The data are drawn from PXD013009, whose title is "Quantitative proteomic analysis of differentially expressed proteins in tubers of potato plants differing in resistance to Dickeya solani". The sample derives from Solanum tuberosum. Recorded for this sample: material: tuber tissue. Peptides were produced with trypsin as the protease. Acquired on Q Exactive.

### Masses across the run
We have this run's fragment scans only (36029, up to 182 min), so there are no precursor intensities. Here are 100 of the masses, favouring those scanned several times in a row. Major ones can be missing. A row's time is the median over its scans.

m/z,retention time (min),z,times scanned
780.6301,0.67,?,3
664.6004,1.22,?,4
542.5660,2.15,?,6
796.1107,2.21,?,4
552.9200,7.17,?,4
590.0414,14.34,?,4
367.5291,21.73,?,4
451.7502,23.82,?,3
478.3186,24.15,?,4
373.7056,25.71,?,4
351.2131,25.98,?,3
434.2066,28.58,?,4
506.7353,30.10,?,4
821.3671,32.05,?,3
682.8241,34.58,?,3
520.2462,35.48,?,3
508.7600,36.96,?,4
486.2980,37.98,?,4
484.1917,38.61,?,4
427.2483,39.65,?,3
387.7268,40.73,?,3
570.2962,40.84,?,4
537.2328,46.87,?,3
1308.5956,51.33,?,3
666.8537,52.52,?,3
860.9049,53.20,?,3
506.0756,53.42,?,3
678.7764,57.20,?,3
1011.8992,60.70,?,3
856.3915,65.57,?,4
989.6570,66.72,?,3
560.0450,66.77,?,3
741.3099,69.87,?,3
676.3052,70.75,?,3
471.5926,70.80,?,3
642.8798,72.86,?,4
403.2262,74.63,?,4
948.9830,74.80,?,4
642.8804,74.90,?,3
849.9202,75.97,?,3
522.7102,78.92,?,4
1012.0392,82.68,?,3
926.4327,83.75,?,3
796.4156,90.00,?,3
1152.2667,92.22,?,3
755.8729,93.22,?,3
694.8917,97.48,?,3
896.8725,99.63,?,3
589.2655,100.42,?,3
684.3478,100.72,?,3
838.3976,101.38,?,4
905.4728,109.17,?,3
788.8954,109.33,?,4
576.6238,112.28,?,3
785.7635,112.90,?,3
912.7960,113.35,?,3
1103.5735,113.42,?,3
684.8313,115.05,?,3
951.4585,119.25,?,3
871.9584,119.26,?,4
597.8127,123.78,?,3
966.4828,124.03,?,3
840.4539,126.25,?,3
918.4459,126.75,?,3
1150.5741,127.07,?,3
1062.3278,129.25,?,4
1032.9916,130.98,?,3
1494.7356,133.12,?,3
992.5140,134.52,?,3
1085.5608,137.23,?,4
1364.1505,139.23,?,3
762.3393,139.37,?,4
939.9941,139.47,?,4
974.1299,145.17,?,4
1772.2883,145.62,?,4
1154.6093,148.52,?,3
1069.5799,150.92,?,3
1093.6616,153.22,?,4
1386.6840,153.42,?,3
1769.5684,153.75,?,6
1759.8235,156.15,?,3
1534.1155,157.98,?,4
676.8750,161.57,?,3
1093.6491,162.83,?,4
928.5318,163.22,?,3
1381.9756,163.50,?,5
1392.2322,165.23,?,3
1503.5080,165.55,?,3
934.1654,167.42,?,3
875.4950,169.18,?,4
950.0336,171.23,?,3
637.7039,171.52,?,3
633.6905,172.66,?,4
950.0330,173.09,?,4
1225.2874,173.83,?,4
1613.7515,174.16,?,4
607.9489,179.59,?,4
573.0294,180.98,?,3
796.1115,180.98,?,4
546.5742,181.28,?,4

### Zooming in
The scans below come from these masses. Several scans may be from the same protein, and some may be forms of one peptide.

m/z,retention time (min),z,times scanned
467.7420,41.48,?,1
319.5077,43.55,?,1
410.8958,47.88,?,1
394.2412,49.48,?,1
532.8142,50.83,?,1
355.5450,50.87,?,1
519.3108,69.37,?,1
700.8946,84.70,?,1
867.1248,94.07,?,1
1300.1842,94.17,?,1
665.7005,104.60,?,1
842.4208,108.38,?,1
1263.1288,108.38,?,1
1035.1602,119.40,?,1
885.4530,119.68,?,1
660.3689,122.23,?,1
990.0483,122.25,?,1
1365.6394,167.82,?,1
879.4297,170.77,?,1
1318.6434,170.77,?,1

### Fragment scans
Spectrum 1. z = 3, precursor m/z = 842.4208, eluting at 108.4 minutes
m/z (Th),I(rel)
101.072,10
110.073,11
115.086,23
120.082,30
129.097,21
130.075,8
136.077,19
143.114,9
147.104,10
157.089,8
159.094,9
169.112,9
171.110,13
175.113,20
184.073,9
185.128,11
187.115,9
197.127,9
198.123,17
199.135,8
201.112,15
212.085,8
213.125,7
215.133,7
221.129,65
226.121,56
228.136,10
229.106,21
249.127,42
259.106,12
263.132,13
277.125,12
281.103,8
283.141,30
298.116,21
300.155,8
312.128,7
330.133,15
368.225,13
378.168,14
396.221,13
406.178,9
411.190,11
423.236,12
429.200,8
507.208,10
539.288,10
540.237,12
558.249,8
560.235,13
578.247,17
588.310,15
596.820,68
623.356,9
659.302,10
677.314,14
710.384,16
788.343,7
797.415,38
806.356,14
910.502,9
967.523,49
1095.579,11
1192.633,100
Explained peaks:
101.072: imm(Q)
120.082: imm(F)
130.075: y2-NH3^2
197.127: VP internal
198.123: PQ-CO internal
221.129: a2
226.121: PQ internal
228.136: IN internal
249.127: b2
283.141: PQG internal
300.155: EAV internal
378.168: b3
423.236: y3
429.200: EEAV internal
507.208: b4
539.288: y10-H2O^2
560.235: b5-H2O
578.247: b5
588.310: y11-NH3^2
596.820: y11^2
623.356: y5
659.302: b6-H2O
677.314: b6
710.384: y6
788.343: b7-H2O
797.415: y7
806.356: b7
910.502: y8
967.523: y9
1095.579: y10
1192.633: y11
First choice: TFEEAVEINNSVPQGLSSSIFTR [near certain]

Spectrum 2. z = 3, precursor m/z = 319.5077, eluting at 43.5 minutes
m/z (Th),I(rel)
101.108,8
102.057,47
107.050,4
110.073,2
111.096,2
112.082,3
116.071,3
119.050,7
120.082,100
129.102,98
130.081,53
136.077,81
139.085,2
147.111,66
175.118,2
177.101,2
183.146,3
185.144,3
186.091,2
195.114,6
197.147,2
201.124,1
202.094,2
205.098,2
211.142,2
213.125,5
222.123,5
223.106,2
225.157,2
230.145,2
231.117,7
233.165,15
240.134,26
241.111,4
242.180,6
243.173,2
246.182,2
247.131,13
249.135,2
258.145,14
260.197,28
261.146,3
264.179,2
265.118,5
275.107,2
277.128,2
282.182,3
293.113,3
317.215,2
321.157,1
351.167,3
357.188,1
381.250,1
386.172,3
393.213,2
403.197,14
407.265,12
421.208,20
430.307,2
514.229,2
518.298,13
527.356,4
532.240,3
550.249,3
Explained peaks:
101.108: a1
120.082: imm(F)
129.102: y1-H2O
136.077: imm(Y)
147.111: y1
240.134: b2-H2O
243.173: y2-NH3
258.145: b2
260.197: y2
265.118: EY-CO internal
293.113: EY internal
393.213: a3
403.197: b3-H2O
407.265: y3
421.208: b3
518.298: y4-H2O
532.240: b4-H2O
550.249: b4
First choice: KEYEFLK [very likely]

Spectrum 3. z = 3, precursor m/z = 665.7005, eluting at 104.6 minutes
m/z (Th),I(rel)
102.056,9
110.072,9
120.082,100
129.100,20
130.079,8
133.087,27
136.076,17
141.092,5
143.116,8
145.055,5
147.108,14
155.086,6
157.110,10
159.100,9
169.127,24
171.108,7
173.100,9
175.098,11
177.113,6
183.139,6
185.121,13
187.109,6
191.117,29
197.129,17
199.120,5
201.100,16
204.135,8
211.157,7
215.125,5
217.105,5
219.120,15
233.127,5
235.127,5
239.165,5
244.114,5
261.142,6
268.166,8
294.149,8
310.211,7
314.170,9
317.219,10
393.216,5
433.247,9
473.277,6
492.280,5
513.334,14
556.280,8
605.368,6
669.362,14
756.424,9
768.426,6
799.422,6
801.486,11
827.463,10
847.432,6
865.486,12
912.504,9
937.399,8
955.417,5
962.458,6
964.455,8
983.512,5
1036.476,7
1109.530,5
Explained peaks:
102.056: imm(E)
120.082: imm(F)
136.076: imm(Y)
268.166: APV internal
294.149: y2
310.211: PVL internal
314.170: b3
393.216: y3
433.247: y7^2
473.277: PVLY internal
492.280: y4-CH4SO
556.280: y4
605.368: y5-CH4SO
669.362: y5
768.426: y6
799.422: b7
801.486: y7-CH4SO
865.486: y7
912.504: b8
First choice: AEIVKEELFAPVLYVM[Oxidation]K [near certain]
Likely interfering peptide: AFFDSADWALGK/2 at m/z 664.32, with y2 204.135, y3 317.219, y8 847.432, y9 962.458, y10 1109.530

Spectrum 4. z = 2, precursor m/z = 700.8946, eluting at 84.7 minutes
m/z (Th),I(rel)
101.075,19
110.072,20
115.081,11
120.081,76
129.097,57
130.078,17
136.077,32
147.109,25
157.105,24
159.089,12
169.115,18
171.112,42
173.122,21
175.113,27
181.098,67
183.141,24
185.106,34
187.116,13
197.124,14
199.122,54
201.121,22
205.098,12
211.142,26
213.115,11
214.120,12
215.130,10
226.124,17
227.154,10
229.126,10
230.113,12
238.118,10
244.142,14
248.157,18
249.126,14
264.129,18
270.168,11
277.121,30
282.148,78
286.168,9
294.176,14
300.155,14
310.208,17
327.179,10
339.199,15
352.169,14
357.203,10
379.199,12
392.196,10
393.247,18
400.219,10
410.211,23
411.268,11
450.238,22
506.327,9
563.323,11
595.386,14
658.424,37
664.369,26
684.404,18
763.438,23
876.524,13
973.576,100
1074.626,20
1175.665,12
Explained peaks:
248.157: y2
379.199: y3
450.238: y4
563.323: y5
664.369: y6
763.438: y7
876.524: y8
973.576: y9
1074.626: y10
1175.665: y11
First choice: GAPTTPLVTIAMTK [near certain]

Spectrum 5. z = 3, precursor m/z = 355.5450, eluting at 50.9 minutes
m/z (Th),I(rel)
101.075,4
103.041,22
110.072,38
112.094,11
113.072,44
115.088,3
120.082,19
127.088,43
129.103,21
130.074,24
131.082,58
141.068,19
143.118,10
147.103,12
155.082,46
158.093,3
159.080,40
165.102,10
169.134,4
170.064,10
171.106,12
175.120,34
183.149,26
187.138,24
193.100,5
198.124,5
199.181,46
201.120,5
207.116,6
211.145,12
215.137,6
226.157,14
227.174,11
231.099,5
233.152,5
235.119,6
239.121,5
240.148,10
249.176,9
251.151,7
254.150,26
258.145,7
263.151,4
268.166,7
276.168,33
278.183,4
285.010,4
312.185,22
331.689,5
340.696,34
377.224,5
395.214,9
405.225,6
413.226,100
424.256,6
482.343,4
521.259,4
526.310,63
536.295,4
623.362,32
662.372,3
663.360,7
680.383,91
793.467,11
Explained peaks:
110.072: imm(H)
127.088: GP-CO internal
130.074: y2-NH3^2
131.082: a2
141.068: b2-H2O
155.082: GP internal
158.093: y1-NH3
175.120: y1
183.149: PL-CO internal
199.181: LL-CO internal
207.116: y3^2
211.145: PL internal
215.137: TL internal
227.174: LL internal
251.151: LH internal
254.150: b3-H2O
268.166: LGP internal
276.168: y2
312.185: y5^2
331.689: y6-H2O^2
340.696: y6^2
395.214: y3-H2O
405.225: GPLH internal
413.226: y3
424.256: b5-H2O
526.310: y4
623.362: y5
662.372: y6-H2O
663.360: y6-NH3
680.383: y6
793.467: y7
First choice: GTLLGPLHTR [near certain]

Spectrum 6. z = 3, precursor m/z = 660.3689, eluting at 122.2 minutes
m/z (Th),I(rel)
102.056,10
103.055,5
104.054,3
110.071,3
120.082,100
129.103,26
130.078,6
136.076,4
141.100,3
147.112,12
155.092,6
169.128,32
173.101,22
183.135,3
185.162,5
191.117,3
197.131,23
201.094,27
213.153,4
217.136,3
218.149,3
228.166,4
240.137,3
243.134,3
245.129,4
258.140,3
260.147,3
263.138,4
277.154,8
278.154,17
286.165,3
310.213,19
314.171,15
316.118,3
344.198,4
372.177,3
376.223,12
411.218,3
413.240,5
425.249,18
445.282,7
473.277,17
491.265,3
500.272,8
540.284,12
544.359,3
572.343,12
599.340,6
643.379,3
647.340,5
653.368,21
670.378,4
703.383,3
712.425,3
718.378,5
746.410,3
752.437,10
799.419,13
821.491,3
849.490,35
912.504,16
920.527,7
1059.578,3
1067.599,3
Relative to scan 3, the neutral mass is about 15.99 Da lighter. Recurring here: that scan's b3, b7 and b8. Moved by the same mass: that scan's y2 to 278.154, y4 to 540.284, y5 to 653.368, y6 to 752.437, y7 to 849.490.
Explained peaks:
102.056: imm(E)
104.054: imm(M)
120.082: imm(F)
129.103: y1-H2O
136.076: imm(Y)
147.112: y1
197.131: PV internal
243.134: EI internal
263.138: YV internal
277.154: LY internal
278.154: y2
310.213: PVL internal
314.171: b3
372.177: EEL internal
376.223: VLY internal
413.240: b4
425.249: y7^2
473.277: PVLY internal
500.272: KEEL internal
540.284: y4
572.343: PVLYV internal
653.368: y5
670.378: b6
703.383: PVLYVM internal
752.437: y6
799.419: b7
849.490: y7
912.504: b8
920.527: y8
1059.578: b9
1067.599: y9
First choice: AEIVKEELFAPVLYVMK [near certain]

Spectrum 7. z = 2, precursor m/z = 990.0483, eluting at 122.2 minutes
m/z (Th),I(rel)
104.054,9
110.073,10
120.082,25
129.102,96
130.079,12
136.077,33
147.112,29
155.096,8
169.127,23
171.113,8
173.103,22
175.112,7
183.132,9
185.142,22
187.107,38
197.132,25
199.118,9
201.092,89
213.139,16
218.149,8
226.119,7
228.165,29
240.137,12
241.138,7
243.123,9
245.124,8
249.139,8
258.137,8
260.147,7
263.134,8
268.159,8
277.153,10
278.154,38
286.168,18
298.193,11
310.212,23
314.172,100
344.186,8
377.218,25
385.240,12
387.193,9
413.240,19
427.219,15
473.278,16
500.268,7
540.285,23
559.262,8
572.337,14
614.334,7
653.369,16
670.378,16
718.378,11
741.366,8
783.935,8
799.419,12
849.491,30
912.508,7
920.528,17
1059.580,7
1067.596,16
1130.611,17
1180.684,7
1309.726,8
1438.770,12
Same neutral mass as scan 6, in a different charge state and at about the same time. Recurring here: scan 6's b9, y1, y2, y4, y5, y7, y8 and y9.
Explained peaks:
104.054: imm(M)
120.082: imm(F)
129.102: y1-H2O
136.077: imm(Y)
147.112: y1
277.153: LY internal
278.154: y2
310.212: PVL internal
314.172: b3
377.218: y3
413.240: b4
473.278: PVLY internal
540.285: y4
614.334: b11^2
653.369: y5
670.378: b6
783.935: y13^2
799.419: b7
849.491: y7
912.508: b8
920.528: y8
1059.580: b9
1067.596: y9
1130.611: b10
1180.684: y10
1309.726: y11
1438.770: y12
First choice: AEIVKEELFAPVLYVMK [near certain]

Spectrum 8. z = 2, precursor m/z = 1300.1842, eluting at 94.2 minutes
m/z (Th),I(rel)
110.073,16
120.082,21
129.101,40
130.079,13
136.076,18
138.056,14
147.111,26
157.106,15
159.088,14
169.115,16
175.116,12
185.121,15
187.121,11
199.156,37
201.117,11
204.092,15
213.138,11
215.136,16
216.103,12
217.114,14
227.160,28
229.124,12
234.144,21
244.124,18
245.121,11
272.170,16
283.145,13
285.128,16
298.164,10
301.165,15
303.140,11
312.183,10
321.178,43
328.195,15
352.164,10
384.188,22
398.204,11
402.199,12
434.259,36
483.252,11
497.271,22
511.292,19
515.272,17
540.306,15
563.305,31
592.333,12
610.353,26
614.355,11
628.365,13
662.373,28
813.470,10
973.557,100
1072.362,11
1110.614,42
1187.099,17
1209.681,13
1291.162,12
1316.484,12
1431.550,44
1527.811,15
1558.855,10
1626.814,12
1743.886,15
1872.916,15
Explained peaks:
110.073: imm(H)
120.082: imm(F)
129.101: y1-H2O
147.111: y1
234.144: y2
321.178: y3
434.259: y4
511.292: b6-H2O
540.306: PTIVE internal
563.305: y5
610.353: b7-H2O
628.365: b7
662.373: y6
973.557: y9
1110.614: y10
1187.099: y23^2
1209.681: y11
1291.162: precursor-H2O^2
1527.811: y14
1626.814: b16
1743.886: y16
1872.916: y17
First choice: ILTGGSVVESEGNFVHPTIVEISSK [near certain]

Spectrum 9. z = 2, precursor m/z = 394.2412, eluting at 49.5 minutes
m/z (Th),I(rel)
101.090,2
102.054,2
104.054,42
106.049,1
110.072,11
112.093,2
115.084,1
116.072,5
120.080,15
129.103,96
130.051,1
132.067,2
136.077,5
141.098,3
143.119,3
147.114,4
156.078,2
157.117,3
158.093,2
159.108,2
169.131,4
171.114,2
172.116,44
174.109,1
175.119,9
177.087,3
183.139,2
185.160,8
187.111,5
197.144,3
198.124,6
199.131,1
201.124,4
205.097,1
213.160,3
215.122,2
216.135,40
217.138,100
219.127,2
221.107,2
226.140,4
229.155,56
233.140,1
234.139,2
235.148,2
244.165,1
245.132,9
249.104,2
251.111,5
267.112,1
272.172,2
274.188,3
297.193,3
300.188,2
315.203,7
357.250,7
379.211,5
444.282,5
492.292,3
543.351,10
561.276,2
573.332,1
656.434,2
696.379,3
Explained peaks:
104.054: imm(M)
129.103: y1-H2O
147.114: y1
217.138: a2
244.165: y2
245.132: b2
357.250: y3
543.351: y5
656.434: y6
First choice: MISVLPK [toss-up]

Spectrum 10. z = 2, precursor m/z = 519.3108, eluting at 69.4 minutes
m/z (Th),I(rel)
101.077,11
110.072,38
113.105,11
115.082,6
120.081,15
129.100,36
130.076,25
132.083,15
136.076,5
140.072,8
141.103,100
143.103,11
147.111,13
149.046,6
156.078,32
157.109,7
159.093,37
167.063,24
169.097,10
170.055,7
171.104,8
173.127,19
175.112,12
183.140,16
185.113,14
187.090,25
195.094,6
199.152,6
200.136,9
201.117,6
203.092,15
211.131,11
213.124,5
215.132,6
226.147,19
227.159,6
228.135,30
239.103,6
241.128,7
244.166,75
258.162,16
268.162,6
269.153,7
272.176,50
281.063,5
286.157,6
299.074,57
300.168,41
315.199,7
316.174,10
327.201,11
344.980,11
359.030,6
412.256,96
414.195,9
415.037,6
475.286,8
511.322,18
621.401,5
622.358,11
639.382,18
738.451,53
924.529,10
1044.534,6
Explained peaks:
147.111: y1
159.093: imm(W)
244.166: y2
272.176: a2
300.168: b2
315.199: y3
327.201: VQV internal
412.256: y4
511.322: y5
622.358: y6-NH3
639.382: y6
738.451: y7
924.529: y8
First choice: IWVQVPAPK [near certain]

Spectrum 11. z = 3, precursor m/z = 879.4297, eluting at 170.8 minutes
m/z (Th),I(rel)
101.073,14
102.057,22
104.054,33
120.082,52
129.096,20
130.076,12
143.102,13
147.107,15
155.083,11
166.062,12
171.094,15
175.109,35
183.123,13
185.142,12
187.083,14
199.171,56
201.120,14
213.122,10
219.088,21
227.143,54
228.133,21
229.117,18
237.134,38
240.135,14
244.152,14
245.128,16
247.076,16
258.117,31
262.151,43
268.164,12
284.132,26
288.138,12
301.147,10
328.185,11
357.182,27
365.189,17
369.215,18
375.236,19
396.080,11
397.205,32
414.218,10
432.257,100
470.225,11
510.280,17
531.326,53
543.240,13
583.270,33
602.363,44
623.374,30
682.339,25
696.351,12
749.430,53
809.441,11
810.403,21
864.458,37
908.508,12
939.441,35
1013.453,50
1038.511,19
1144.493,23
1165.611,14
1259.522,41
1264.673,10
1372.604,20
Explained peaks:
104.054: imm(M)
120.082: imm(F)
228.133: VQ internal
229.117: EV internal
247.076: DM internal
262.151: y2
328.185: VID internal
375.236: y3
397.205: LPEG internal
432.257: y4
531.326: y5
583.270: PEGIGE internal
602.363: y6
623.374: b6
749.430: y7
809.441: b8
864.458: y8
908.508: b9
1013.453: y9
1144.493: y10
1165.611: b11
1259.522: y11
1264.673: b12
1372.604: y12
First choice: ILPEGIGEVQEVIDMC[Methylthio]DFAVGLSR [near certain]

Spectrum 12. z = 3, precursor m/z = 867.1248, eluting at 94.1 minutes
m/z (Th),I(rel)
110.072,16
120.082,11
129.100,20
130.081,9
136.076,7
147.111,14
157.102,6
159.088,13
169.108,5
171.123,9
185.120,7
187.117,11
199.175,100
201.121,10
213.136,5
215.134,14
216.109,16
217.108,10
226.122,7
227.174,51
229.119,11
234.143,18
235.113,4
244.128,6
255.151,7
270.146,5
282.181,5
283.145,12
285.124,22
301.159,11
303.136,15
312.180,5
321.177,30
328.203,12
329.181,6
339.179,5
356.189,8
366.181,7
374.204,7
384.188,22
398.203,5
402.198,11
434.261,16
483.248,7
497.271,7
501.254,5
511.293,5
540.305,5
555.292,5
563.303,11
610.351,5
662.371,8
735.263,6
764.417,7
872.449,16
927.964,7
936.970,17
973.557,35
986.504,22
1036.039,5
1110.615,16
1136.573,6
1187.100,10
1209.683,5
The same neutral mass as scan 8, at another charge and at about the same time. Shared peaks include scan 8's y3, y4, y5, y6, y9, y10, y11 and y23^2.
Explained peaks:
110.072: imm(H)
120.082: imm(F)
147.111: y1
227.174: b2
229.119: VE internal
234.143: y2
244.128: GSV internal
321.177: y3
329.181: LTGG internal
434.261: y4
540.305: PTIVE internal
563.303: y5
610.351: b7-H2O
662.371: y6
764.417: y14^2
872.449: y16^2
927.964: y17-H2O^2
936.970: y17^2
973.557: y9
986.504: y18^2
1036.039: y19^2
1110.615: y10
1136.573: y22^2
1187.100: y23^2
1209.683: y11
First choice: ILTGGSVVESEGNFVHPTIVEISSK [near certain]

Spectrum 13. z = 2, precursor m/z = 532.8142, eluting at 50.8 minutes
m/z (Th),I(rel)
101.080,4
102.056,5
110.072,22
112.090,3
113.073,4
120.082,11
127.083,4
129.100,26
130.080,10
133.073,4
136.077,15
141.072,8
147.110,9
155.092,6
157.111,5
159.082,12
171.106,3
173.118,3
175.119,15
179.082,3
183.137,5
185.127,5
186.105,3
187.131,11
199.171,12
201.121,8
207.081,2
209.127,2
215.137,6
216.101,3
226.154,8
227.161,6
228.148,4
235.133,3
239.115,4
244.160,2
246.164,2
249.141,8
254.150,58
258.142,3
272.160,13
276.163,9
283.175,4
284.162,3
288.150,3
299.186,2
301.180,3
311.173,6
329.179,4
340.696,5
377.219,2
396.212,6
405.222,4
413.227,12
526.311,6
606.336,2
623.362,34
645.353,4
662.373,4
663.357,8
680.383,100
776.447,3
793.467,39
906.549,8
The same neutral mass as scan 5, in a different charge state and at about the same time. The peaks in common include that scan's y1, y2, y3, y4, y5, y6, y6^2 and y7.
Explained peaks:
110.072: imm(H)
175.119: y1
215.137: TL internal
239.115: HT internal
254.150: b3-H2O
272.160: b3
276.163: y2
340.696: y6^2
405.222: GPLH internal
413.227: y3
526.311: y4
606.336: y5-NH3
623.362: y5
662.373: y6-H2O
663.357: y6-NH3
680.383: y6
776.447: y7-NH3
793.467: y7
906.549: y8
First choice: GTLLGPLHTR [near certain]

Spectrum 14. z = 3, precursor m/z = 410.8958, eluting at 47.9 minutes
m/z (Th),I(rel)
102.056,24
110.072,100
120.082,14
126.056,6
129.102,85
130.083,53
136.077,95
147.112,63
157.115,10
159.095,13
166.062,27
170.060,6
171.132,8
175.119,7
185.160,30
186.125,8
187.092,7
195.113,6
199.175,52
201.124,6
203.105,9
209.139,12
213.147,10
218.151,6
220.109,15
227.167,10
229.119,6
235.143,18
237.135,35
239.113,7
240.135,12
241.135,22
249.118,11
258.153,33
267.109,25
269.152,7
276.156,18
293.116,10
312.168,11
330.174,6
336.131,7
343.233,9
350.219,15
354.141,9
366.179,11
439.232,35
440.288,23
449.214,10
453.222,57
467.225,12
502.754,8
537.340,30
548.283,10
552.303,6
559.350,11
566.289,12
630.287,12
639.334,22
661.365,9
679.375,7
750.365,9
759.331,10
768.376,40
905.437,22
Explained peaks:
102.056: imm(E)
110.072: imm(H)
129.102: y1-H2O
136.077: imm(Y)
147.112: y1
220.109: y3^2
276.156: y2
336.131: HES-H2O internal
350.219: LVH internal
354.141: HES internal
366.179: VHE internal
453.222: y7^2
467.225: HESI internal
502.754: y8^2
552.303: y4
639.334: y5
661.365: b6-H2O
679.375: b6
750.365: y6-H2O
768.376: y6
905.437: y7
First choice: LLVHESIYEK [near certain]

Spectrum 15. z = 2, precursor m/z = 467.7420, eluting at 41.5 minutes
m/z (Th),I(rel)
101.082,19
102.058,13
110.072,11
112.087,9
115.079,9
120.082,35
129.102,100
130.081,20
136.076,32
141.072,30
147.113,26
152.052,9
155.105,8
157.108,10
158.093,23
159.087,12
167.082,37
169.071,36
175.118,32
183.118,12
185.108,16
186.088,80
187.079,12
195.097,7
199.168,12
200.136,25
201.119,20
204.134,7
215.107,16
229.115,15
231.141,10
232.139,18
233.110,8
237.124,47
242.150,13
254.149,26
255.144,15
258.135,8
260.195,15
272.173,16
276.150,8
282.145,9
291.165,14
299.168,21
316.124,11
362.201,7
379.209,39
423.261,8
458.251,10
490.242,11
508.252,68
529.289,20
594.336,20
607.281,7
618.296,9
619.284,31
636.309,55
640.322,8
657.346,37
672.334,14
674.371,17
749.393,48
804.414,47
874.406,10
Explained peaks:
112.087: imm(R-NH3)
120.082: imm(F)
157.108: y1-H2O
158.093: a2
175.118: y1
186.088: b2
232.139: y2
282.145: b3-NH3
299.168: b3
379.209: y3
490.242: y4-H2O
508.252: y4
618.296: y5-H2O
619.284: y5-NH3
636.309: y5
749.393: y6
First choice: ANLQEFGR [near certain]

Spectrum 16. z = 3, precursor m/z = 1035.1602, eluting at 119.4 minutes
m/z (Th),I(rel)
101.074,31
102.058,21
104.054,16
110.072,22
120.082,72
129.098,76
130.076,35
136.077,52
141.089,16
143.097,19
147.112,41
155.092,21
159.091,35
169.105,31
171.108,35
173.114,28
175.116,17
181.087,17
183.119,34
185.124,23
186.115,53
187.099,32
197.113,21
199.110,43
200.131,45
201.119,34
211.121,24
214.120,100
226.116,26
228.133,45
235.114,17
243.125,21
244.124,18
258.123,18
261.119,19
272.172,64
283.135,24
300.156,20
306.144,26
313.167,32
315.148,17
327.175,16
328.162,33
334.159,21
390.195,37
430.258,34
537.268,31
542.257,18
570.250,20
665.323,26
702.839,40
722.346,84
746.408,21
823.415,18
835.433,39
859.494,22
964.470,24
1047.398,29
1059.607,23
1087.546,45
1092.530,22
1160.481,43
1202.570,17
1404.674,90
Explained peaks:
120.082: imm(F)
147.112: y1
159.091: imm(W)
228.133: IGG internal
272.172: a2
300.156: EIG internal
328.162: NVN internal
390.195: y4
537.268: y5
570.250: PTNGAE internal
665.323: y7
702.839: y15^2
722.346: y8
835.433: y9
964.470: y10
1047.398: b10
1092.530: y12
1160.481: b11
1404.674: y15
First choice: WIGPQGSDC[Methylthio]GIVNVNIPTNGAEIGGAFGGEK [very likely]

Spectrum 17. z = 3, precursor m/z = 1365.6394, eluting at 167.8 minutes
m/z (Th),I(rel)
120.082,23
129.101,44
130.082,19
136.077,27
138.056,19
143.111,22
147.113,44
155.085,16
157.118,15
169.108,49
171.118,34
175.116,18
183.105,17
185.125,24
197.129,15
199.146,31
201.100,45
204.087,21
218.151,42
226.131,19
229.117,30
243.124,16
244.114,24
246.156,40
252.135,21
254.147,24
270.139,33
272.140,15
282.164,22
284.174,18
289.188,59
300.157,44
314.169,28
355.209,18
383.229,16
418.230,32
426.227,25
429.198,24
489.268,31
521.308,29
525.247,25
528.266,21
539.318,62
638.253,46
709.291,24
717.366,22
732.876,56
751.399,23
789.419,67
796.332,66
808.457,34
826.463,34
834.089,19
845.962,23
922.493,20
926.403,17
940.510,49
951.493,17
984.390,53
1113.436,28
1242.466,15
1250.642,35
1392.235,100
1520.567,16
Explained peaks:
129.101: y1-H2O
136.077: imm(Y)
147.113: y1
218.151: y2
289.188: y3
300.157: AEV internal
314.169: IAE internal
418.230: y4
426.227: b5
489.268: y5
521.308: b6-H2O
539.318: b6
638.253: y6
709.291: y7
796.332: y8
808.457: b9-H2O
826.463: b9
922.493: b10-H2O
940.510: b10
984.390: y10
1113.436: y11
1242.466: y12
1520.567: y14
First choice: ATGPVISTVNPANNQIIAEVVEASAQDYEEGMSAC[Methylthio]AEAAK [very likely]

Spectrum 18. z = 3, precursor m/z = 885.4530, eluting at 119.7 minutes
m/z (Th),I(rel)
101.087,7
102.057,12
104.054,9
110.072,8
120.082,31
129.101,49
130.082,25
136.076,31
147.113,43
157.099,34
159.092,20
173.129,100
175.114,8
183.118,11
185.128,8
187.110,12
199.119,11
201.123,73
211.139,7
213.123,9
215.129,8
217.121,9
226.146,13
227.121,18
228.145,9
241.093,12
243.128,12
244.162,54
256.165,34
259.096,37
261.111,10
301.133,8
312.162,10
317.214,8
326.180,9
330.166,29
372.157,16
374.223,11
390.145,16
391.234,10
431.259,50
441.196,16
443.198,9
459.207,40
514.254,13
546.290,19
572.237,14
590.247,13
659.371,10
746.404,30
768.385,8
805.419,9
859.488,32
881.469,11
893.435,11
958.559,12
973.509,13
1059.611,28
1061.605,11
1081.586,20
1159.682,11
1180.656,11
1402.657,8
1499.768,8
Explained peaks:
102.057: imm(E)
104.054: imm(M)
129.101: y1-H2O
147.113: y1
317.214: y3
431.259: y5
546.290: y6
659.371: y7
746.404: y8
859.488: y9
958.559: y10
1059.611: y11
First choice: ILATTGSTC[Methylthio]ATLGEMVTVLSIDGGGIK [very likely]

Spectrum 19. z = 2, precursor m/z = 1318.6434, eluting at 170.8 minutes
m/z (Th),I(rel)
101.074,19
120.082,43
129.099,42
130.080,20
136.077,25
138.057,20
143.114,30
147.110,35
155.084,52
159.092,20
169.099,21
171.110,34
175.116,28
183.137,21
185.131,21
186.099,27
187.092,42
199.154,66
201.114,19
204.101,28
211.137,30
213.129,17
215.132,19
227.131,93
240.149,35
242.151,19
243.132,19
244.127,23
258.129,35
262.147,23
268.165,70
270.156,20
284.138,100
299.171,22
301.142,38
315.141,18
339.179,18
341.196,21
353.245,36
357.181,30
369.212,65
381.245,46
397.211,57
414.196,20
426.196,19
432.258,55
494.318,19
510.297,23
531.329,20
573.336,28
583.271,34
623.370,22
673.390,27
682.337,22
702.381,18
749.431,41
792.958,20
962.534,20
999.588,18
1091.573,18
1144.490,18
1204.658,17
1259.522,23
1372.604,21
Same neutral mass as scan 11, at another charge and at about the same time. The peaks in common include that scan's b6, y2, y4, y5, y7, y10, y11 and y12.
Explained peaks:
120.082: imm(F)
175.116: y1
262.147: y2
432.258: y4
510.297: b5
531.329: y5
623.370: b6
749.431: y7
1144.490: y10
1259.522: y11
1372.604: y12
First choice: ILPEGIGEVQEVIDMC[Methylthio]DFAVGLSR [very likely]

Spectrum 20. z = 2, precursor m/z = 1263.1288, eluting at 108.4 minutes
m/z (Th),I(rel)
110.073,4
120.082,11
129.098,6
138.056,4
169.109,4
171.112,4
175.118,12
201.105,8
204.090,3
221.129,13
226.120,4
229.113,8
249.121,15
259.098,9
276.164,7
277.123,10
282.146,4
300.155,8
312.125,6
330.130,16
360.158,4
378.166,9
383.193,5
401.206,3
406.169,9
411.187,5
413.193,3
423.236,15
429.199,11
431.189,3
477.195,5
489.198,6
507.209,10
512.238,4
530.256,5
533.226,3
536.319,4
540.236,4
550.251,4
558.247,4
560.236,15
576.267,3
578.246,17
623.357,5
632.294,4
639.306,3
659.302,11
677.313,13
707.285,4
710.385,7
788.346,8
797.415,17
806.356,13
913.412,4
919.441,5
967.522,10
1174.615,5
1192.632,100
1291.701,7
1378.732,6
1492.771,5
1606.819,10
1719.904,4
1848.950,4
Same neutral mass as scan 1, in a different charge state and at about the same time. Recurring here: that scan's b6, b7, y3, y5, y6, y7, y9 and y11.
Explained peaks:
120.082: imm(F)
171.112: AV internal
175.118: y1
221.129: a2
226.120: PQ internal
249.121: b2
276.164: y2
282.146: EAV-H2O internal
300.155: EAV internal
330.130: EEA internal
360.158: b3-H2O
378.166: b3
423.236: y3
429.199: EEAV internal
477.195: FEEA internal
489.198: b4-H2O
507.209: b4
536.319: y4
550.251: a5
560.236: b5-H2O
578.246: b5
623.357: y5
659.302: b6-H2O
677.313: b6
710.385: y6
788.346: b7-H2O
797.415: y7
806.356: b7
919.441: b8
967.522: y9
1174.615: y11-H2O
1192.632: y11
1291.701: y12
1378.732: y13
1492.771: y14
1606.819: y15
1719.904: y16
1848.950: y17
First choice: TFEEAVEINNSVPQGLSSSIFTR [near certain]

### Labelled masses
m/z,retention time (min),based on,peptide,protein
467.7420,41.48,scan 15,ANLQEFGR,aldehyde dehydrogenase (NAD(+)) (A0ABQ7VGP3)
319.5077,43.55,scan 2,KEYEFLK,aldehyde dehydrogenase (NAD(+)) (A0ABQ7VGP3)
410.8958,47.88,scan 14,LLVHESIYEK,aldehyde dehydrogenase (NAD(+)) (A0ABQ7VGP3)
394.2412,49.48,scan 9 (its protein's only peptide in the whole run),MISVLPK (uncertain),"CDT1 Geminin-binding domain-containing protein (M1AQW4), if the peptide is right (rests on one peptide)"
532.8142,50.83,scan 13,GTLLGPLHTR,aldehyde dehydrogenase (NAD(+)) (A0ABQ7VGP3)
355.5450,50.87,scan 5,GTLLGPLHTR,aldehyde dehydrogenase (NAD(+)) (A0ABQ7VGP3)
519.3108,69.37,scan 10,IWVQVPAPK,aldehyde dehydrogenase (NAD(+)) (A0ABQ7VGP3)
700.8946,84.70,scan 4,GAPTTPLVTIAMTK,aldehyde dehydrogenase (NAD(+)) (A0ABQ7VGP3)
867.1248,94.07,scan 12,ILTGGSVVESEGNFVHPTIVEISSK,aldehyde dehydrogenase (NAD(+)) (A0ABQ7VGP3)
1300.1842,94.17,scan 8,ILTGGSVVESEGNFVHPTIVEISSK,aldehyde dehydrogenase (NAD(+)) (A0ABQ7VGP3)
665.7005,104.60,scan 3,AEIVKEELFAPVLYVM[Oxidation]K,aldehyde dehydrogenase (NAD(+)) (A0ABQ7VGP3)
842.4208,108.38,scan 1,TFEEAVEINNSVPQGLSSSIFTR,aldehyde dehydrogenase (NAD(+)) (A0ABQ7VGP3)
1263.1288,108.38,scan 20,TFEEAVEINNSVPQGLSSSIFTR,aldehyde dehydrogenase (NAD(+)) (A0ABQ7VGP3)
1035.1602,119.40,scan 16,WIGPQGSDC[Methylthio]GIVNVNIPTNGAEIGGAFGGEK,aldehyde dehydrogenase (NAD(+)) (A0ABQ7VGP3)
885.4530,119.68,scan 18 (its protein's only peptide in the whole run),ILATTGSTC[Methylthio]ATLGEMVTVLSIDGGGIK,pat2-k1 (rests on one peptide)
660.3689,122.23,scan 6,AEIVKEELFAPVLYVMK,aldehyde dehydrogenase (NAD(+)) (A0ABQ7VGP3)
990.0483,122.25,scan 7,AEIVKEELFAPVLYVMK,aldehyde dehydrogenase (NAD(+)) (A0ABQ7VGP3)
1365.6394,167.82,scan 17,ATGPVISTVNPANNQIIAEVVEASAQDYEEGMSAC[Methylthio]AEAAK,aldehyde dehydrogenase (NAD(+)) (A0ABQ7VGP3)
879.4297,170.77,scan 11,ILPEGIGEVQEVIDMC[Methylthio]DFAVGLSR,aldehyde dehydrogenase (NAD(+)) (A0ABQ7VGP3)
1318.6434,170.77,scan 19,ILPEGIGEVQEVIDMC[Methylthio]DFAVGLSR,aldehyde dehydrogenase (NAD(+)) (A0ABQ7VGP3)

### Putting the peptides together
- Scans 1, 2, 3, 4, 5, 6, 7, 8, 10, 11, 12, 13, 14, 15, 16, 17, 19 and 20: 12 peptides of aldehyde dehydrogenase (NAD(+)) (KY290_019320, A0ABQ7VGP3). These scans cover residues 7-13, 32-80, 94-101, 110-133, 190-203, 307-316, 337-346, 366-407, 410-432 and 440-470 of its 524 residues.